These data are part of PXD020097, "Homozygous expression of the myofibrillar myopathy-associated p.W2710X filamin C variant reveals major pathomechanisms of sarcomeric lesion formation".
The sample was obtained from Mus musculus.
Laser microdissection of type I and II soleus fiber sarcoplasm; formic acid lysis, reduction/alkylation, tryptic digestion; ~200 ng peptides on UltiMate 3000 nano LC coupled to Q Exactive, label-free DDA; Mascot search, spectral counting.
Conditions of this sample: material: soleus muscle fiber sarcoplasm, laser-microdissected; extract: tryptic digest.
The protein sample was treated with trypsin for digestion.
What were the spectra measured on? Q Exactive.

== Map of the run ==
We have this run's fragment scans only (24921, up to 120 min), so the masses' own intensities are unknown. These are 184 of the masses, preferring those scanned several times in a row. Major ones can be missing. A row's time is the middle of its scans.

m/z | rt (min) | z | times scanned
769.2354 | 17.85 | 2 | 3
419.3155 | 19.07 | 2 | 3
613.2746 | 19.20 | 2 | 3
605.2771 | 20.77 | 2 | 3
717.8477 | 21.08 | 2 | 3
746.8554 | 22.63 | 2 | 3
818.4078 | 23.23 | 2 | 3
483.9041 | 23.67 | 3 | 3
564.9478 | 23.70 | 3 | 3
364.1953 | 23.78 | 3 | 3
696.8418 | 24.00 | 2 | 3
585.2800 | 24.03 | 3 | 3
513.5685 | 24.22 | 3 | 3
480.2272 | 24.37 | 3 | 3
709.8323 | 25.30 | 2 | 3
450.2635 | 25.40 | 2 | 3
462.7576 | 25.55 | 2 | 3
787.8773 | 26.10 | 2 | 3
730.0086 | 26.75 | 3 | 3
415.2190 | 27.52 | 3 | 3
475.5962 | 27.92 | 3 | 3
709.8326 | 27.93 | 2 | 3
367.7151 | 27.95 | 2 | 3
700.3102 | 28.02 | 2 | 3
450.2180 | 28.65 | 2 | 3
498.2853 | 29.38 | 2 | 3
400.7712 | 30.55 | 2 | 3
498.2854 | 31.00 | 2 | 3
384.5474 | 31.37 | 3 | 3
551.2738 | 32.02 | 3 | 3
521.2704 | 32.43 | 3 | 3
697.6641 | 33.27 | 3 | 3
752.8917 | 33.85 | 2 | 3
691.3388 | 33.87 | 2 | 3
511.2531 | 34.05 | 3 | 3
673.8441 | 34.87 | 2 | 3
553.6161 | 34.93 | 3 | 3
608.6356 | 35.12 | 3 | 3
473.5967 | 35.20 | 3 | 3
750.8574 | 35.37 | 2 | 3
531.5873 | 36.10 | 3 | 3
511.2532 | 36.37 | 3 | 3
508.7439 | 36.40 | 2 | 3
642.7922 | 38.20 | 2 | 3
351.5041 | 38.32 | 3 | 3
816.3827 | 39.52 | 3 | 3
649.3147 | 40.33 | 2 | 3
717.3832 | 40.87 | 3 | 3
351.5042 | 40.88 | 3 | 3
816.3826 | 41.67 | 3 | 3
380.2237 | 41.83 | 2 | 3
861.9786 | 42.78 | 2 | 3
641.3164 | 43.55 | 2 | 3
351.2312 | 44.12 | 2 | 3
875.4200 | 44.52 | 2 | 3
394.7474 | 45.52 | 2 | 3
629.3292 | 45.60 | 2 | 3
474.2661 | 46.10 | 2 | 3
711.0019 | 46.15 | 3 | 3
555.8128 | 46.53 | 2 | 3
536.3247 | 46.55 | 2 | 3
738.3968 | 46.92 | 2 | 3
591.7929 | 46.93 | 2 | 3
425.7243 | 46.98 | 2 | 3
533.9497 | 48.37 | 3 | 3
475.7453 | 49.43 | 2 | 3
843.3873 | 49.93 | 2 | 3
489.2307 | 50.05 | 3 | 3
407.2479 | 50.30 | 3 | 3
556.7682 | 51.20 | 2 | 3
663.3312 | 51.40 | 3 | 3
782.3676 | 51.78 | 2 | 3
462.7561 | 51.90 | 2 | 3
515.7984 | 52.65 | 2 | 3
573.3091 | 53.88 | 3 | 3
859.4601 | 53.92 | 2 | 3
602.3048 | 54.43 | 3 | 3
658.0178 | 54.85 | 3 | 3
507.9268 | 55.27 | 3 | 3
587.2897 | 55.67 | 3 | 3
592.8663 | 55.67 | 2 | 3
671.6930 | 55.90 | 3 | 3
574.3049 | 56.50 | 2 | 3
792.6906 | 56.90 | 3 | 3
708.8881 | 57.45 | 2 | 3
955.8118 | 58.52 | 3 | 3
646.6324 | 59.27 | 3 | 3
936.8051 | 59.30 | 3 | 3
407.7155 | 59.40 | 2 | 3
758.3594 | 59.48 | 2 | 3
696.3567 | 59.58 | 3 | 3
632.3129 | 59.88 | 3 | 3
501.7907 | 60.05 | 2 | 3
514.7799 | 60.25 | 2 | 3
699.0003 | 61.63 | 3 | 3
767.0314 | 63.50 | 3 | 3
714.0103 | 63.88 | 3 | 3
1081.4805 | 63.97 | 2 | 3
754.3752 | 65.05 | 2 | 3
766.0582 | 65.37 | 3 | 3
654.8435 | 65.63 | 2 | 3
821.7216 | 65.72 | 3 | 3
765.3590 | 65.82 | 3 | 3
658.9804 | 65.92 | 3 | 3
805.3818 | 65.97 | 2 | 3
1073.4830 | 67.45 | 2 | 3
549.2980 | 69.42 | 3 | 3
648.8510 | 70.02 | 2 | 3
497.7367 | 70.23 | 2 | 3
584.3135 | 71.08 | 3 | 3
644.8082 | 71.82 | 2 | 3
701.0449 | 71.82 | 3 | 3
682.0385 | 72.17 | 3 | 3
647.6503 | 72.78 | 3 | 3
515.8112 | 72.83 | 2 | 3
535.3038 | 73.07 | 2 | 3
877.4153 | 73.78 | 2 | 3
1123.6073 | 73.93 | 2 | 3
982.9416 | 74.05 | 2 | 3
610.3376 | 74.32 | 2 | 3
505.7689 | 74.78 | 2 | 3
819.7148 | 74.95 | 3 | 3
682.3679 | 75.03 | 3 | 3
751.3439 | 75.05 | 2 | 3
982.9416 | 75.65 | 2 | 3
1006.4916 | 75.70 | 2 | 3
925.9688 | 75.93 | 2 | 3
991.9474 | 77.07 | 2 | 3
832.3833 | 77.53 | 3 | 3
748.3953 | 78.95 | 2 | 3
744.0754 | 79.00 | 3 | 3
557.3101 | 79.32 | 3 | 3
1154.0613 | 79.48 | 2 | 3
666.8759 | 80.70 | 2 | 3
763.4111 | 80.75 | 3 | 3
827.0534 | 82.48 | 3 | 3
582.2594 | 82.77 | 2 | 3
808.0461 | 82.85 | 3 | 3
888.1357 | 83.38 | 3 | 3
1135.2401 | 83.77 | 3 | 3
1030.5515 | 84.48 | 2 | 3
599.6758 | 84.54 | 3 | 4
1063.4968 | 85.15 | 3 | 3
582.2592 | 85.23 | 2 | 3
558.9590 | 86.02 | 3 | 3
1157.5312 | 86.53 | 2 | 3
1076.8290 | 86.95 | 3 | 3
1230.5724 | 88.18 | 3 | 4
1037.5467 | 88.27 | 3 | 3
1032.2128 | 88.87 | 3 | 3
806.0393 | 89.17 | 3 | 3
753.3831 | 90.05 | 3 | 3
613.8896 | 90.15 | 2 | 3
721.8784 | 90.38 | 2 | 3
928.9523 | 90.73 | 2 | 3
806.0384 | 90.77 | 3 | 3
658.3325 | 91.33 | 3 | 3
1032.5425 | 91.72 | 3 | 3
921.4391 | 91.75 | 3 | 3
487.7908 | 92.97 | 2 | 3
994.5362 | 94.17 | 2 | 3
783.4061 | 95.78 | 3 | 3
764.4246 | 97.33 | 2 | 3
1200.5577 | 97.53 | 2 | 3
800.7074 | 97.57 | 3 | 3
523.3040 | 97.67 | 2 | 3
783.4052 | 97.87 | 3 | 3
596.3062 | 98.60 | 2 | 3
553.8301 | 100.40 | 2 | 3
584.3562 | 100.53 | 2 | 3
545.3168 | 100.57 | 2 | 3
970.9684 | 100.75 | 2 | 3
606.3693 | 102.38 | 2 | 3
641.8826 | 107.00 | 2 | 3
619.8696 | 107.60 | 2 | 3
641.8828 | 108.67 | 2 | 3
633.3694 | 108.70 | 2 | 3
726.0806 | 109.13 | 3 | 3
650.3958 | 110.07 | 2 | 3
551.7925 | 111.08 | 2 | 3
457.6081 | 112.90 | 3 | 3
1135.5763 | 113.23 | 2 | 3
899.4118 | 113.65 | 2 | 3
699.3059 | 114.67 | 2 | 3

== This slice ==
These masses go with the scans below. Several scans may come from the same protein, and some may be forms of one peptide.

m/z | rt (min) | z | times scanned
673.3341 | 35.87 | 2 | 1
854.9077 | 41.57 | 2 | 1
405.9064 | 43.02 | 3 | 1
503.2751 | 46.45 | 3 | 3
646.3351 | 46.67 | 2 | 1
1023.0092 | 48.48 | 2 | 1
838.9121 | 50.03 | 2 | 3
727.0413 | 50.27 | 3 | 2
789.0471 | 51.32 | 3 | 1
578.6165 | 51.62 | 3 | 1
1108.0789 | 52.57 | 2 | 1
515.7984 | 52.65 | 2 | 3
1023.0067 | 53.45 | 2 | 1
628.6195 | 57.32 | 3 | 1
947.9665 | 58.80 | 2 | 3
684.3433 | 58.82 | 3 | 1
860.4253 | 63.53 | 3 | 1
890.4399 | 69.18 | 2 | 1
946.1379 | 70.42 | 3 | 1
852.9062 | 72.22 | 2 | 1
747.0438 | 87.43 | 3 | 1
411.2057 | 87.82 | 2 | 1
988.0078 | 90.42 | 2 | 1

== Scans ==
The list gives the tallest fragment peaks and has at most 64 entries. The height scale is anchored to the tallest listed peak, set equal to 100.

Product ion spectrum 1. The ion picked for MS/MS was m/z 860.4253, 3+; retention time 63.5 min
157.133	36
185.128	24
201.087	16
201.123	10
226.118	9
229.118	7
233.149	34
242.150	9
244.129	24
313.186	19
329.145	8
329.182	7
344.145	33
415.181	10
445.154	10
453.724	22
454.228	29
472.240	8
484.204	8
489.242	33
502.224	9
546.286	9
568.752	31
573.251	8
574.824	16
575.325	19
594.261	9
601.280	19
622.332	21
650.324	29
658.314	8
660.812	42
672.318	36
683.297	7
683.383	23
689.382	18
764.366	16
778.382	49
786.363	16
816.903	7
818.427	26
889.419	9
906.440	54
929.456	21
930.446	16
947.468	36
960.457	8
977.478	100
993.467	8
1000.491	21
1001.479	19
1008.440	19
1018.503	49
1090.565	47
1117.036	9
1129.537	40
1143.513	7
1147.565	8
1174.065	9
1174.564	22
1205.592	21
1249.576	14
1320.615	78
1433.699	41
Assigned peaks: 233.149 y2 +TL; 689.382 y6; 818.427 y7 +E; 947.468 y8 +E; 1018.503 y9 +A; 185.128 b2 +AL; 313.186 b3 +Q; 650.324 b6 +EAH; 778.382 b7 +Q; 906.440 b8 +Q; 453.724 b8++; 977.478 b9 +A; 489.242 b9++; 1090.565 b10 +L; 1205.592 b11 +D; 1320.615 b12 +D; 660.812 b12++; 1433.699 b13 +L; 816.903 b15++ +QA; 1117.036 b20++; 1174.065 b21++ +N; 329.182 y3-H2O; 929.456 y8-H2O; 930.446 y8-NH3; 1000.491 y9-H2O; 1001.479 y9-NH3; 1129.537 y10-NH3; 889.419 b8-NH3; 960.457 b9-NH3; 157.133 a2; 622.332 a6; 201.087 internal EA; 201.123 internal LD-CO; 229.118 internal LD; 242.150 internal LQ; 244.129 internal DK; 329.145 internal QEA; 344.145 internal LDD; 415.181 internal ALDD; 445.154 internal AEED; 472.240 internal EDKV; 1174.564 b21++ iso1
Top hit: ALQEAHQQALDDLQAEEDKVNTL 99%

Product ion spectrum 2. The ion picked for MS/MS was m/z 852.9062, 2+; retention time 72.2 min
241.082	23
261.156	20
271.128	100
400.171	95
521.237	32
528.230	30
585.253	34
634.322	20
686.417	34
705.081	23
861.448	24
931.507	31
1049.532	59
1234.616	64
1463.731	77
Assigned peaks: 261.156 y2 +NK; 521.237 y4 +EM; 634.322 y5 +I; 861.448 y7 +VQ; 1049.532 y9 +TS; 1234.616 y12 +GGA; 271.128 b2 +[Formyl]-LE; 400.171 b3 +E; 528.230 b5 +AG; 585.253 b6 +G
Top hit: [Formyl]-LEEAGGATSVQIEMNK 90%

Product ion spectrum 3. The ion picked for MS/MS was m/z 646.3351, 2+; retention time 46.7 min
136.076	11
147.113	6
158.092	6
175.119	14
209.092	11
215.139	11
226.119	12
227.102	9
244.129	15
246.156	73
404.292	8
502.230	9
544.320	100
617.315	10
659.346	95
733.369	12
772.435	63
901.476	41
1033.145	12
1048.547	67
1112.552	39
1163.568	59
Assigned peaks: 175.119 y1 +R; 246.156 y2 +A; 544.320 y5 +ALN; 659.346 y6 +N[Deamidated]; 772.435 y7 +L; 901.476 y8 +E; 1048.547 y9 +F; 1163.568 y10 +D; 244.129 b2 +KD; 158.092 y1-NH3; 226.119 b2-H2O; 227.102 b2-NH3; 502.230 b4-H2O
Top hit: KDFELN[Deamidated]ALNAR 80% or KDFELNALN[Deamidated]AR 20%
Too few site-determining ions to place the modification firmly.

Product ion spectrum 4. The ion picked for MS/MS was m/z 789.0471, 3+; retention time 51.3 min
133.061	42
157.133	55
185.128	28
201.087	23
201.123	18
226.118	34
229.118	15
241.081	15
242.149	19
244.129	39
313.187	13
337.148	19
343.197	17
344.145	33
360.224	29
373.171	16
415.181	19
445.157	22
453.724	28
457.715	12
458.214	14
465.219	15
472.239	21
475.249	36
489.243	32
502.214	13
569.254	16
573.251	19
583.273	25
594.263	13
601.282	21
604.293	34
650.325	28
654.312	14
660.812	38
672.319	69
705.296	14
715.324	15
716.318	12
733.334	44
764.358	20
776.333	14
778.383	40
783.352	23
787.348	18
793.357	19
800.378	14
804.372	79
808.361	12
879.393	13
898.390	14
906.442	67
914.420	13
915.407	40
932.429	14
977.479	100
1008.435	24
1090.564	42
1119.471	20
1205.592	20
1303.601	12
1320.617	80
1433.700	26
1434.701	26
Relative to scan 1, this peptide measures about 214.13 Da lighter. Shared peaks include that scan's b8++, b9, b9++, b10, b11, b12, b12++ and b13. Shifted by that mass: scan 1's y6 to 475.249 (y4 here), y7 to 604.293 (y5 here), y8 to 733.334 (y6 here), y9 to 804.372 (y7 here).
Assigned peaks: 133.061 y1 +N; 360.224 y3 +KV; 475.249 y4 +D; 604.293 y5 +E; 733.334 y6 +E; 804.372 y7 +A; 932.429 y8 +Q; 185.128 b2 +AL; 313.187 b3 +Q; 650.325 b6 +EAH; 778.383 b7 +Q; 906.442 b8 +Q; 453.724 b8++; 977.479 b9 +A; 489.243 b9++; 1090.564 b10 +L; 1205.592 b11 +D; 1320.617 b12 +D; 660.812 b12++; 1433.700 b13 +L; 343.197 y3-NH3; 715.324 y6-H2O; 787.348 y7-NH3; 914.420 y8-H2O; 915.407 y8-NH3; 457.715 y8-H2O++; 1303.601 b12-NH3; 157.133 a2; 201.087 internal EA; 201.123 internal LD-CO; 229.118 internal LD; 242.149 internal LQ; 244.129 internal DK; 344.145 internal LDD; 373.171 internal EDK; 415.181 internal ALDD; 445.157 internal AEED; 465.219 internal AHQQ; 472.239 internal EDKV; 502.214 internal EEDK; 1434.701 b13 iso1
Top hit: ALQEAHQQALDDLQAEEDKVN 99%

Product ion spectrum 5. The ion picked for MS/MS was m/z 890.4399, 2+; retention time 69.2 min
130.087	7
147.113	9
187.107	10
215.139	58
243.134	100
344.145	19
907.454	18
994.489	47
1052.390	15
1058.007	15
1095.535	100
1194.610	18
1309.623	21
Assigned peaks: 147.113 y1 +K; 907.454 y7; 994.489 y8 +S; 1095.535 y9 +T; 1194.610 y10 +V; 1309.623 y11 +D; 243.134 b2 +LE; 130.087 y1-NH3; 215.139 a2; 344.145 internal LDD
Top hit: LELDDVTSNM[Dioxidation]EQIIK 80%

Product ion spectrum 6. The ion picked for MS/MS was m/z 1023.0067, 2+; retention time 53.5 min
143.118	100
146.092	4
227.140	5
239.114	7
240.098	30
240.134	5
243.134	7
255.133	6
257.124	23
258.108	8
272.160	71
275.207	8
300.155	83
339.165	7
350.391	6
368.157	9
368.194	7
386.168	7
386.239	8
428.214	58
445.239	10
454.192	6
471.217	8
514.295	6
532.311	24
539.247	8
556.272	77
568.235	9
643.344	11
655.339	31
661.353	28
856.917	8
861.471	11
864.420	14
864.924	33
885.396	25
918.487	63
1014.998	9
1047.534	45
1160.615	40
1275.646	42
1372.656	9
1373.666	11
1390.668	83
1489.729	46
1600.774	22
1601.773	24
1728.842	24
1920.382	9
Assigned peaks: 275.207 y2 +KK; 532.311 y4 +QE; 661.353 y5 +E; 861.471 y7 +SL; 918.487 y8 +G; 1047.534 y9 +E; 1160.615 y10 +L; 1275.646 y11 +D; 1390.668 y12 +D; 1489.729 y13 +V; 300.155 b2 +[Carbamidomethyl]-LE; 428.214 b3 +Q; 556.272 b4 +Q; 655.339 b5 +V; 885.396 b7 +DD; 386.239 y3-H2O; 514.295 y4-H2O; 643.344 y5-H2O; 1372.656 y12-H2O; 1600.774 y14-NH3; 1728.842 y15-NH3; 864.420 y15-H2O++; 864.924 y15-NH3++; 539.247 b4-NH3; 143.118 a1; 272.160 a2; 240.098 internal EQ-H2O; 243.134 internal LE; 257.124 internal QQ; 258.108 internal EQ; 368.157 internal EQQ-H2O; 386.168 internal EQQ; 471.217 internal QQVD; 1373.666 y12-H2O iso1; 1601.773 y14-NH3 iso1
Top hit: [Carbamidomethyl]-LEQQVDDLEGSLEQEKK 70% or LE[Carbamidomethyl]QQVDDLEGSLEQEKK 5%
Too few site-determining ions to place the modification firmly.

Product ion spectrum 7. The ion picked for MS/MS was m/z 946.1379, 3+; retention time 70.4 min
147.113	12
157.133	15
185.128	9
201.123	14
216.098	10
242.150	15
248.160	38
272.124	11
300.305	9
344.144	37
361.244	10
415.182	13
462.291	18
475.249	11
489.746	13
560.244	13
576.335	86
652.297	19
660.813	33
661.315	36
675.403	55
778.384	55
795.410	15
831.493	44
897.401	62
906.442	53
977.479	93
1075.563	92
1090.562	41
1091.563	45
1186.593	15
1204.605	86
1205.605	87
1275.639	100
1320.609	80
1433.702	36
Against scan 1, this peptide measures about 257.14 Da heavier. The peaks in common include that scan's b2, b7, b8, b9, b10, b12, b12++ and b13. Shifted by that mass: scan 1's y7 to 1075.563 (y9 here), y8 to 1204.605 (y10 here), y9 to 1275.639 (y11 here).
Assigned peaks: 147.113 y1 +K; 248.160 y2 +T; 361.244 y3 +L; 462.291 y4 +T; 576.335 y5 +N; 675.403 y6 +V; 831.493 y7 +K[Formyl]; 1075.563 y9 +ED; 1204.605 y10 +E; 1275.639 y11 +A; 185.128 b2 +AL; 778.384 b7; 906.442 b8 +Q; 977.479 b9 +A; 1090.562 b10 +L; 1320.609 b12 +DD; 660.813 b12++; 1433.702 b13 +L; 1186.593 y10-H2O; 652.297 b12-NH3++; 157.133 a2; 216.098 internal NT; 242.150 internal LQ; 272.124 internal DK[Formyl]; 344.144 internal LDD; 415.182 internal ALDD; 661.315 b12++ iso1; 1091.563 b10 iso1; 1205.605 y10 iso1
Top hit: ALQEAHQQALDDLQAEEDK[Formyl]VNTLTK 90%

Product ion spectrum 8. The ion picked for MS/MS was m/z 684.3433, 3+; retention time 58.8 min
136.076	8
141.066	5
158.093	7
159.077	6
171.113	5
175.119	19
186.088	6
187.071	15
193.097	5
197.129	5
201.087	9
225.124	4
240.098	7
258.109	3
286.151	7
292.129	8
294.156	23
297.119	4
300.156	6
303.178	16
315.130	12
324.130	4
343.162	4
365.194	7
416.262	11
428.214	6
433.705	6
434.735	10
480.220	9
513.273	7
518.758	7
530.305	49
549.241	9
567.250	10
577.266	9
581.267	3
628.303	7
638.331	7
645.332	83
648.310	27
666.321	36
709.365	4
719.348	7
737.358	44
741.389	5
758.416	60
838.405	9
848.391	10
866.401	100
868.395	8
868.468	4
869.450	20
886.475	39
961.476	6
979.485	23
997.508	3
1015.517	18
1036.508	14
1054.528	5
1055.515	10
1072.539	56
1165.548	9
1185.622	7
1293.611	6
Assigned peaks: 175.119 y1 +R; 303.178 y2 +Q; 416.262 y3 +L; 530.305 y4 +N; 645.332 y5 +D; 758.416 y6 +I; 886.475 y7 +Q; 1015.517 y8 +E; 1072.539 y9 +G; 1185.622 y10 +L; 294.156 b2 +K[Formyl]H; 365.194 b3 +A; 480.220 b4 +D; 567.250 b5 +S; 666.321 b6 +V; 737.358 b7 +A; 866.401 b8 +E; 433.705 b8++; 979.485 b9 +L; 1036.508 b10 +G; 518.758 b10++; 1165.548 b11 +E; 1293.611 b12 +Q; 158.093 y1-NH3; 286.151 y2-NH3; 513.273 y4-NH3; 628.303 y5-NH3; 741.389 y6-NH3; 868.468 y7-H2O; 869.450 y7-NH3; 434.735 y7-H2O++; 997.508 y8-H2O; 1054.528 y9-H2O; 1055.515 y9-NH3; 549.241 b5-H2O; 648.310 b6-H2O; 719.348 b7-H2O; 848.391 b8-H2O; 961.476 b9-H2O; 638.331 a6; 709.365 a7; 838.405 a8; 159.077 internal AD-CO; 171.113 internal VA; 187.071 internal AD; 201.087 internal AE; 240.098 internal EQ-H2O; 258.109 internal EQ; 297.119 internal GEQ-H2O; 300.156 internal VAE; 315.130 internal GEQ; 324.130 internal HAD; 343.162 internal IDN; 428.214 internal LGEQ
Top hit: K[Formyl]HADSVAELGEQIDNLQR 75% or [Formyl]-KHADSVAELGEQIDNLQR 15%
Too few site-determining ions to place the modification firmly.

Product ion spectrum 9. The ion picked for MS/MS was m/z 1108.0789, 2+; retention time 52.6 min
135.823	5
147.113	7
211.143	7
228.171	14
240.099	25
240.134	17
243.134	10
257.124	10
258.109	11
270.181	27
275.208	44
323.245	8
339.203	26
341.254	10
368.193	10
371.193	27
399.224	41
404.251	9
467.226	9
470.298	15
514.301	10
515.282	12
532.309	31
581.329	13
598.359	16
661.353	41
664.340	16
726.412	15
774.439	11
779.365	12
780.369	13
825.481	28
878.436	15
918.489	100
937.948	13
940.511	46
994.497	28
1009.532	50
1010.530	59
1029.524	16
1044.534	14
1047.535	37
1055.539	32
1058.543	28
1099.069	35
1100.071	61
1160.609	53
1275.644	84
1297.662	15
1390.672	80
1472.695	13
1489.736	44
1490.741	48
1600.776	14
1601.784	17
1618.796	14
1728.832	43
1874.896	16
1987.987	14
Assigned peaks: 147.113 y1 +K; 275.208 y2 +K; 404.251 y3 +E; 532.309 y4 +Q; 661.353 y5 +E; 774.439 y6 +L; 918.489 y8 +GS; 1047.535 y9 +E; 1160.609 y10 +L; 1275.644 y11 +D; 1390.672 y12 +D; 1489.736 y13 +V; 1874.896 y16 +EQQ; 937.948 y16++; 1987.987 y17 +L; 994.497 y17++; 1058.543 y18++ +K; 228.171 b2 +VK; 341.254 b3 +L; 470.298 b4 +E; 598.359 b5 +Q; 726.412 b6 +Q; 825.481 b7 +V; 940.511 b8 +D; 1055.539 b9 +D; 1297.662 b11 +LE; 514.301 y4-H2O; 515.282 y4-NH3; 1029.524 y9-H2O; 1600.776 y14-NH3; 1728.832 y15-NH3; 211.143 b2-NH3; 323.245 b3-H2O; 581.329 b5-NH3; 1099.069 parent-H2O++; 240.099 internal EQ-H2O; 243.134 internal LE; 257.124 internal QQ; 258.109 internal EQ; 371.193 internal LEQ; 1490.741 y13 iso1; 1601.784 y14-NH3 iso1
Top hit: VKLEQQVDDLEGSLEQEKK 99%

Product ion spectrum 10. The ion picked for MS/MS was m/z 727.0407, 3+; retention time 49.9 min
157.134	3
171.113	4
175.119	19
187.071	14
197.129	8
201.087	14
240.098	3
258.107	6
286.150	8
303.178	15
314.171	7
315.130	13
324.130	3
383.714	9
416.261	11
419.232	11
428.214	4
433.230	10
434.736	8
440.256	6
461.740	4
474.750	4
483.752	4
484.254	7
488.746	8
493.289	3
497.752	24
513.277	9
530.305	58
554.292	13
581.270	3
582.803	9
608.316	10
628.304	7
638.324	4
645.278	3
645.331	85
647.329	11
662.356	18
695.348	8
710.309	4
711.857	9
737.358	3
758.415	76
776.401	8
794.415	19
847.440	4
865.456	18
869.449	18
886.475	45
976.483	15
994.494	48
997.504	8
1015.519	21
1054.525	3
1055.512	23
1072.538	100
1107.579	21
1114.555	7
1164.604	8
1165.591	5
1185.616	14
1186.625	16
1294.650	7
Assigned peaks: 175.119 y1 +R; 303.178 y2 +Q; 416.261 y3 +L; 530.305 y4 +N; 645.331 y5 +D; 758.415 y6 +I; 886.475 y7 +Q; 1015.519 y8 +E; 1072.538 y9 +G; 1185.616 y10 +L; 493.289 b4; 608.316 b5 +D; 695.348 b6 +S; 794.415 b7 +V; 865.456 b8 +A; 433.230 b8++; 994.494 b9 +E; 497.752 b9++; 1107.579 b10 +L; 554.292 b10++; 1164.604 b11 +G; 582.803 b11++; 647.329 b12++ +E; 286.150 y2-NH3; 513.277 y4-NH3; 628.304 y5-NH3; 869.449 y7-NH3; 434.736 y7-H2O++; 997.504 y8-H2O; 1054.525 y9-H2O; 1055.512 y9-NH3; 776.401 b7-H2O; 847.440 b8-H2O; 976.483 b9-H2O; 488.746 b9-H2O++; 638.324 b12-H2O++; 171.113 internal VA; 187.071 internal AD; 201.087 internal AE; 240.098 internal EQ-H2O; 258.107 internal EQ; 314.171 internal AEL; 315.130 internal GEQ; 324.130 internal HAD; 428.214 internal LGEQ; 1186.625 y10 iso1
Top hit: [Formyl]-KKHADSVAELGEQIDNLQR 75% or KK[Formyl]HADSVAELGEQIDNLQR 10%
Too few site-determining ions to place the modification firmly.

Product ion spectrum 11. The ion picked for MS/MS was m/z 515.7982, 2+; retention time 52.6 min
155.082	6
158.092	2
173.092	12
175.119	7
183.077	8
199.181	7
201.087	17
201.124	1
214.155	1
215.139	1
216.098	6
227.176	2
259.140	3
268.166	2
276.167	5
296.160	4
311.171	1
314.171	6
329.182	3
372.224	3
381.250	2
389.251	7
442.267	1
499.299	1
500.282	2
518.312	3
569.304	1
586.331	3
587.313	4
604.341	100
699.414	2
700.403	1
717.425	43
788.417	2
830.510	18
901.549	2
Assigned peaks: 175.119 y1 +R; 276.167 y2 +T; 389.251 y3 +L; 604.341 y5 +SQ; 717.425 y6 +I; 830.510 y7 +L; 901.549 y8 +A; 201.087 b2 +EA; 314.171 b3 +L; 158.092 y1-NH3; 259.140 y2-NH3; 372.224 y3-NH3; 499.299 y4-H2O; 500.282 y4-NH3; 586.331 y5-H2O; 587.313 y5-NH3; 699.414 y6-H2O; 700.403 y6-NH3; 442.267 y8-H2O++; 183.077 b2-H2O; 296.160 b3-H2O; 173.092 a2; 199.181 internal LI-CO; 201.124 internal IS; 215.139 internal LT; 216.098 internal SQ; 227.176 internal LI; 311.171 internal ISQ-H2O; 329.182 internal ISQ
Top hit: EALISQLTR 99%

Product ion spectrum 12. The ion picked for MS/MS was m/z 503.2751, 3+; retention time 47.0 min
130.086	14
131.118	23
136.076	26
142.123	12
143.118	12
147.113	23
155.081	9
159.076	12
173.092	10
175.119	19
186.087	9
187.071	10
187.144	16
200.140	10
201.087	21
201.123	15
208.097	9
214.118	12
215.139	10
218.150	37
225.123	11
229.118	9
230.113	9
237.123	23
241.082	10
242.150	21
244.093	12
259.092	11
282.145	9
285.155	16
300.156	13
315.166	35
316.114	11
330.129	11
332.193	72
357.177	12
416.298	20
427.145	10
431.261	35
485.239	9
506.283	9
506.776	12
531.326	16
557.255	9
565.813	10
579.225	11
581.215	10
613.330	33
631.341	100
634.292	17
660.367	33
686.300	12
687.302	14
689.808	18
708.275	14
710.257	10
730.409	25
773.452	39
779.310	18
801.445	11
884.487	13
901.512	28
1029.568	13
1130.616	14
Assigned peaks: 175.119 y1 +R; 416.298 y3 +LK; 531.326 y4 +D; 660.367 y5 +E; 773.452 y6 +L; 901.512 y7 +Q; 1029.568 y8 +Q; 1130.616 y9 +T; 565.813 y9++; 215.139 b2 +LT; 200.140 y3-NH3++; 884.487 y7-NH3; 506.283 y8-H2O++; 506.776 y8-NH3++; 187.144 a2; 136.076 imm Y
Top hit: LTYTQQLEDLKR 99%

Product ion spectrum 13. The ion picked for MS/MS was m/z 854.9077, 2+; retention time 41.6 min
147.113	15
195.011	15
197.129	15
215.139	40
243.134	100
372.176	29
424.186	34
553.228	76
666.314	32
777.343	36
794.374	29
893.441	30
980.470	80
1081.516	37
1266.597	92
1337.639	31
Assigned peaks: 147.113 y1 +K; 424.186 y3 +M[Dioxidation]N; 553.228 y4 +E; 666.314 y5 +I; 794.374 y6 +Q; 893.441 y7 +V; 980.470 y8 +S; 1081.516 y9 +T; 1266.597 y12 +GGA; 1337.639 y13 +A; 243.134 b2 +LE; 372.176 b3 +E; 777.343 y6-NH3; 215.139 a2
Top hit: LEEAGGATSVQIEM[Dioxidation]NK 85%

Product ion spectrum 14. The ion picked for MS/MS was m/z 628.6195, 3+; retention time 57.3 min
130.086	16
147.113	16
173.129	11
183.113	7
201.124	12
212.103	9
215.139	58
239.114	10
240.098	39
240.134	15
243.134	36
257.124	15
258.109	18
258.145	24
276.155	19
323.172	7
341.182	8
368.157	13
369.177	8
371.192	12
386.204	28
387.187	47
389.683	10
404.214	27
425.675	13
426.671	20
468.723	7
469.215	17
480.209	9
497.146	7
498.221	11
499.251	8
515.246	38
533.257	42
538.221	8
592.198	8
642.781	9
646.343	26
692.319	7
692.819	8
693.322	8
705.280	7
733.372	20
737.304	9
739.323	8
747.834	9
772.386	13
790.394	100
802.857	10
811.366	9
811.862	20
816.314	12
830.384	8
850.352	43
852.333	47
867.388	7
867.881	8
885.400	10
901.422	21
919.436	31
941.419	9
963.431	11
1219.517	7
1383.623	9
Assigned peaks: 147.113 y1 +K; 276.155 y2 +E; 404.214 y3 +Q; 533.257 y4 +E; 646.343 y5 +L; 733.372 y6 +S; 790.394 y7 +G; 919.436 y8 +E; 243.134 b2 +LE; 371.192 b3 +Q; 499.251 b4 +Q; 852.333 b7 +VDD[Cation:Al]; 130.086 y1-NH3; 258.145 y2-H2O; 386.204 y3-H2O; 387.187 y3-NH3; 515.246 y4-H2O; 772.386 y7-H2O; 901.422 y8-H2O; 215.139 a2; 173.129 internal SL-CO; 183.113 internal SL-H2O; 201.124 internal SL; 240.098 internal EQ-H2O; 257.124 internal QQ; 258.109 internal EQ; 497.146 internal DD[Cation:Al]LE
Top hit: LEQQVDDLEGSLEQEK and an aluminium ion in place of three protons (+23.958 Da), position not fixed by the fragments 90%

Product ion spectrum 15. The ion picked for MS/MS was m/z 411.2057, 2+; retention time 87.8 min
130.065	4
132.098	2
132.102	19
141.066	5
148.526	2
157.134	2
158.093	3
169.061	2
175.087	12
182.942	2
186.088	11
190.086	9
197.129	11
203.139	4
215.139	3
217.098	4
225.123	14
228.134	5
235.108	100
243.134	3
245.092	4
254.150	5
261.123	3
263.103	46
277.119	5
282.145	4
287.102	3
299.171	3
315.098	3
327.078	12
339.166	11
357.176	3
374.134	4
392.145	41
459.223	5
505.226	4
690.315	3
Assigned peaks: 132.102 y1 +L; 203.139 y2 +A; 263.103 b2 +DF; 392.145 b3 +E; 505.226 b4 +L; 690.315 b6 +NA; 299.171 y3-H2O; 245.092 b2-H2O; 374.134 b3-H2O; 235.108 a2; 158.093 internal NA-CO; 186.088 internal NA; 215.139 internal EL-CO; 225.123 internal EL-H2O; 228.134 internal LN; 243.134 internal EL; 277.119 internal FE; 339.166 internal ELN-H2O; 357.176 internal ELN
Top hit: DFELNAL 95%

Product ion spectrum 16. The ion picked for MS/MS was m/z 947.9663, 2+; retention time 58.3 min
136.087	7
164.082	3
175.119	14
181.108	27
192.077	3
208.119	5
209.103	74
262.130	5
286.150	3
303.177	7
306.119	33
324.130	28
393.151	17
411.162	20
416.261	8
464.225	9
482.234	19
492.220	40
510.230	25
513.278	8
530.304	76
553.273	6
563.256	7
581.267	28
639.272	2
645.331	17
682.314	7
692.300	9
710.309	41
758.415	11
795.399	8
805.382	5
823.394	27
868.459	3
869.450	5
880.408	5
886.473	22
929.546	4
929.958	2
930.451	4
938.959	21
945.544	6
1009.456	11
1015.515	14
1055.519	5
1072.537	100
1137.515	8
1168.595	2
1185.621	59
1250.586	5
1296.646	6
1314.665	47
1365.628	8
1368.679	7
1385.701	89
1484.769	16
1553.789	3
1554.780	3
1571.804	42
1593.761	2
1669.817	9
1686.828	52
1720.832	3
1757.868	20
Assigned peaks: 175.119 y1 +R; 303.177 y2 +Q; 416.261 y3 +L; 530.304 y4 +N; 645.331 y5 +D; 758.415 y6 +I; 886.473 y7 +Q; 1015.515 y8 +E; 1072.537 y9 +G; 1185.621 y10 +L; 1314.665 y11 +E; 1385.701 y12 +A; 1484.769 y13 +V; 1571.804 y14 +S; 1686.828 y15 +D; 1757.868 y16 +A; 209.103 b2 +HA; 324.130 b3 +D; 411.162 b4 +S; 510.230 b5 +V; 581.267 b6 +A; 710.309 b7 +E; 823.394 b8 +L; 880.408 b9 +G; 1009.456 b10 +E; 1137.515 b11 +Q; 1365.628 b13 +ID; 286.150 y2-NH3; 513.278 y4-NH3; 868.459 y7-H2O; 869.450 y7-NH3; 1055.519 y9-NH3; 1168.595 y10-NH3; 1296.646 y11-H2O; 1368.679 y12-NH3; 1553.789 y14-H2O; 1554.780 y14-NH3; 306.119 b3-H2O; 393.151 b4-H2O; 492.220 b5-H2O; 563.256 b6-H2O; 692.300 b7-H2O; 805.382 b8-H2O; 181.108 a2; 482.234 a5; 553.273 a6; 682.314 a7; 795.399 a8; 938.959 parent-H2O++
Top hit: HADSVAELGEQIDNLQR 99%

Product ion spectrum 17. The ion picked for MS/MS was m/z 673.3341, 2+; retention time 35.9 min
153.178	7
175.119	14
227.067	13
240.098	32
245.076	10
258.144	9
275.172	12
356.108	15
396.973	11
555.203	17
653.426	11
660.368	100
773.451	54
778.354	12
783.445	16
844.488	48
Assigned peaks: 275.172 y2 +QK; 660.368 y6; 773.451 y7 +L; 844.488 y8 +A; 245.076 b2 +ED; 258.144 y2-NH3; 227.067 b2-H2O; 356.108 b3-H2O; 555.203 b5-H2O
Top hit: EDEQALGSQLQK 90%

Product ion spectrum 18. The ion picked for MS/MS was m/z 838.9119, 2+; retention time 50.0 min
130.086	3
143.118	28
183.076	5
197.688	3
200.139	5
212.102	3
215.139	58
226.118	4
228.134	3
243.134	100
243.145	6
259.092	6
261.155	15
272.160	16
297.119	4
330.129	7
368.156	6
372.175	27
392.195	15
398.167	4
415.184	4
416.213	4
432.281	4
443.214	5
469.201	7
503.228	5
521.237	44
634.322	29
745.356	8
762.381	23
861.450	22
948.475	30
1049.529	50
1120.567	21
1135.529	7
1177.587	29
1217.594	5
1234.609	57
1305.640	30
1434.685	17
Relative to scan 2, the neutral mass is about 27.99 Da lighter. Shared peaks include scan 2's y2, y4, y5, y7, y9 and y12. Shifted by that mass: that scan's b2 to 243.134, b3 to 372.175.
Assigned peaks: 261.155 y2 +NK; 392.195 y3 +M; 521.237 y4 +E; 634.322 y5 +I; 762.381 y6 +Q; 861.450 y7 +V; 948.475 y8 +S; 1049.529 y9 +T; 1120.567 y10 +A; 1177.587 y11 +G; 1234.609 y12 +G; 1305.640 y13 +A; 1434.685 y14 +E; 243.134 b2 +LE; 372.175 b3 +E; 443.214 b4 +A; 130.086 y1-NH3; 243.145 y2-H2O; 503.228 y4-H2O; 745.356 y6-NH3; 1217.594 y12-NH3; 215.139 a2; 200.139 internal VQ-CO; 228.134 internal VQ; 259.092 internal EE; 330.129 internal EEA; 416.213 internal TSVQ
Top hit: LEEAGGATSVQIEMNK 99%

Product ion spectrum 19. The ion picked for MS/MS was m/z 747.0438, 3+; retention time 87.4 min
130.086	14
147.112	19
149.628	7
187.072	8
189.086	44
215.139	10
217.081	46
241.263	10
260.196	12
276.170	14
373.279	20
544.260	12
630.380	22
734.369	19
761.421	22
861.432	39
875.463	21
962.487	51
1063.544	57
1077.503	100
Assigned peaks: 147.112 y1 +K; 260.196 y2 +I; 373.279 y3 +I; 630.380 y5 +EQ; 761.421 y6 +M; 875.463 y7 +N; 1063.544 y9 +TS; 217.081 b2 +SE; 734.369 b6; 962.487 b8 +LD; 1077.503 b9 +D; 130.086 y1-NH3; 189.086 a2; 276.170 internal FK
Top hit: SEFKLELDDVTSNMEQIIK 99%

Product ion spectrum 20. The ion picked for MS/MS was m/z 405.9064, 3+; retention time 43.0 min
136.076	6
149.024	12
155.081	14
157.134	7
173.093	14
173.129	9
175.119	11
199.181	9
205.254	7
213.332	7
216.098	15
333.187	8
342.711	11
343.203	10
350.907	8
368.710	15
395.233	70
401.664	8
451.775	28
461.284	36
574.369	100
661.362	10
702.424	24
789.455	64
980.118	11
Relative to scan 11, this peptide measures about 185.12 Da heavier. Moved by the same mass: that scan's y2 to 461.284 (y4 here), y3 to 574.369 (y5 here), y5 to 789.455 (y7 here).
Assigned peaks: 461.284 y4; 574.369 y5 +L; 702.424 y6 +Q; 789.455 y7 +S; 395.233 y7++; 451.775 y8++ +I; 342.711 y6-H2O++; 173.093 a2; 216.098 internal SQ
Top hit: EALISQLTRGK 99%

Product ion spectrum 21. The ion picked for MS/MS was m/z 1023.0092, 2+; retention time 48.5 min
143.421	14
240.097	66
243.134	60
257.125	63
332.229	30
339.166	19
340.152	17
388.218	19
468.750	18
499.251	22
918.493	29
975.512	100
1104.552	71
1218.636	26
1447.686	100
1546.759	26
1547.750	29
Assigned peaks: 332.229 y2 +K[Carbamidomethyl]K; 918.493 y7; 975.512 y8 +G; 1104.552 y9 +E; 1447.686 y12 +DDL; 1546.759 y13 +V; 243.134 b2 +LE; 499.251 b4 +QQ; 257.125 internal QQ; 1547.750 y13 iso1
Top hit: LEQQVDDLEGSLEQEK[Carbamidomethyl]K 35%

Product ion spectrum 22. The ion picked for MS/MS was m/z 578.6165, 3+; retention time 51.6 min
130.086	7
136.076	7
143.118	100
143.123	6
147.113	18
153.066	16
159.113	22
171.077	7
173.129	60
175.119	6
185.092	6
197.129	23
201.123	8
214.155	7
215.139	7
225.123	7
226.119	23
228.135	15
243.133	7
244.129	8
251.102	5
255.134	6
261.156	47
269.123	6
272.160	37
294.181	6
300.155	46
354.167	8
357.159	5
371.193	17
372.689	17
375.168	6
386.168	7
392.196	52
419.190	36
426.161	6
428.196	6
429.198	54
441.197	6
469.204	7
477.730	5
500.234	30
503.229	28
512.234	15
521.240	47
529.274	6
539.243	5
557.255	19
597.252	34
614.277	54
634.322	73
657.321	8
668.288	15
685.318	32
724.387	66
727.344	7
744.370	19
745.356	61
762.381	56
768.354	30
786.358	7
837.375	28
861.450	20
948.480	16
Relative to scan 18, the neutral mass is about 57.02 Da heavier. Shared peaks include scan 18's y2, y3, y4, y5, y6, y7 and y8. Shifted by that mass: that scan's b2 to 300.155, b3 to 429.198, b4 to 500.234.
Assigned peaks: 147.113 y1 +K; 261.156 y2 +N; 392.196 y3 +M; 521.240 y4 +E; 634.322 y5 +I; 762.381 y6 +Q; 861.450 y7 +V; 948.480 y8 +S; 300.155 b2 +[Carbamidomethyl]-LE; 429.198 b3 +E; 500.234 b4 +A; 557.255 b5 +G; 614.277 b6 +G; 685.318 b7 +A; 786.358 b8 +T; 130.086 y1-NH3; 244.129 y2-NH3; 375.168 y3-NH3; 503.229 y4-H2O; 744.370 y6-H2O; 745.356 y6-NH3; 372.689 y6-H2O++; 539.243 b5-H2O; 768.354 b8-H2O; 143.118 a1; 272.160 a2; 657.321 a7; 215.139 internal IE-CO; 225.123 internal IE-H2O; 228.135 internal VQ; 243.133 internal IE; 371.193 internal QIE
Top hit: [Carbamidomethyl]-LEEAGGATSVQIEMNK 70%

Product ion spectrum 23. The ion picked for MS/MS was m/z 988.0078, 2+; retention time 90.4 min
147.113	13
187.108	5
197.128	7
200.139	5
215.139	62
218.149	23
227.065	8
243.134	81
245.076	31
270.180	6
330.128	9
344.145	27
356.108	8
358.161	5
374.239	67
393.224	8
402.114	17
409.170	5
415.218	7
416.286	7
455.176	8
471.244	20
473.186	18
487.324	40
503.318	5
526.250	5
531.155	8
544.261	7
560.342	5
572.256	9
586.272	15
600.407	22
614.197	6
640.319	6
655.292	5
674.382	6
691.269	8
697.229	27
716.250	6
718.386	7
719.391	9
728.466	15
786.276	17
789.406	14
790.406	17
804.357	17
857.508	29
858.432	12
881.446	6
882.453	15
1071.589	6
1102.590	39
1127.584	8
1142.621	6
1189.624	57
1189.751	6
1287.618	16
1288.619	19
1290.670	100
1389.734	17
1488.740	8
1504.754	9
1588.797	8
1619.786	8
Assigned peaks: 147.113 y1 +K; 218.149 y2 +A; 374.239 y3 +K[Formyl]; 487.324 y4 +I; 600.407 y5 +I; 728.466 y6 +Q; 857.508 y7 +E; 1102.590 y9 +NM; 1189.624 y10 +S; 1290.670 y11 +T; 1389.734 y12 +V; 1504.754 y13 +D; 1619.786 y14 +D; 243.134 b2 +LE; 471.244 b4 +LD; 586.272 b5 +D; 200.139 y2-H2O; 858.432 y15-NH3++; 215.139 a2; 270.180 internal IK[Formyl]; 330.128 internal DDV; 344.145 internal LDD; 358.161 internal ELD; 473.186 internal ELDD
Top hit: LELDDVTSNMEQIIK[Formyl]AK 90%

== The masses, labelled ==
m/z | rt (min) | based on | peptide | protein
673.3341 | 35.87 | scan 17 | EDEQALGSQLQK | Myh7
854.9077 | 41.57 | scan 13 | LEEAGGATSVQIEM[Dioxidation]NK | Myh7 (or a close relative)
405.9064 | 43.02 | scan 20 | EALISQLTRGK | Myh7 (or a close relative)
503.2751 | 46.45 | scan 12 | LTYTQQLEDLKR | Myh7
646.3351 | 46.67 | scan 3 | KDFELN[Deamidated]ALNAR (site uncertain) | Myh7
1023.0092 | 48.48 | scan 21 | LEQQVDDLEGSLEQEK[Carbamidomethyl]K (only a guess) | Myh7 (or a close relative), if the peptide is right
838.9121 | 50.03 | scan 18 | LEEAGGATSVQIEMNK | Myh7 (or a close relative)
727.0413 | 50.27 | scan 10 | [Formyl]-KKHADSVAELGEQIDNLQR (site uncertain) | Myh7 (or a close relative)
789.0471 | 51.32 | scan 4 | ALQEAHQQALDDLQAEEDKVN | Myh7 (or a close relative)
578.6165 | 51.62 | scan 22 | [Carbamidomethyl]-LEEAGGATSVQIEMNK (uncertain) | Myh7 (or a close relative), if the peptide is right
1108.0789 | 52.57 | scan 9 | VKLEQQVDDLEGSLEQEKK | Myh7 (or a close relative)
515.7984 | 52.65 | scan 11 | EALISQLTR | Myh7 (or a close relative)
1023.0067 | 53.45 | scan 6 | [Carbamidomethyl]-LEQQVDDLEGSLEQEKK (uncertain) | Myh7 (or a close relative), if the peptide is right
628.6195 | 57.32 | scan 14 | LEQQVDDLEGSLEQEK plus an aluminium ion in place of three protons (+23.958 Da), site not determined | Myh7 (or a close relative)
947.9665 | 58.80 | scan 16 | HADSVAELGEQIDNLQR | Myh7 (or a close relative)
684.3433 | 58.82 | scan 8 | K[Formyl]HADSVAELGEQIDNLQR (site uncertain) | Myh7 (or a close relative)
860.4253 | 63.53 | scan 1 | ALQEAHQQALDDLQAEEDKVNTL | Myh7 (or a close relative)
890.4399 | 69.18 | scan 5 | LELDDVTSNM[Dioxidation]EQIIK (uncertain) | Myh7 (or a close relative), if the peptide is right
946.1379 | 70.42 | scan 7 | ALQEAHQQALDDLQAEEDK[Formyl]VNTLTK | Myh7 (or a close relative)
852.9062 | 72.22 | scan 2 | [Formyl]-LEEAGGATSVQIEMNK | Myh7 (or a close relative)
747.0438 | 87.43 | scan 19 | SEFKLELDDVTSNMEQIIK | Myh7 (or a close relative)
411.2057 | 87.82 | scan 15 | DFELNAL | Myh7
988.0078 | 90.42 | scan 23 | LELDDVTSNMEQIIK[Formyl]AK | Myh7 (or a close relative)

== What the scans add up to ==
- Scans 1, 2, 3, 4, 7, 8, 9, 10, 11, 12, 13, 14, 15, 16, 17, 18, 19, 20 and 23: 17 peptides of Myosin-7 (Myh7, Q91Z83). These scans cover residues 998-1022, 1025-1043, 1083-1093, 1095-1106, 1150-1165, 1194-1212, 1222-1242 and 1295-1317 of its 1935 residues. 13 of the peptides could also come from a close relative. Scans 5, 6, 21 and 22 may belong here too.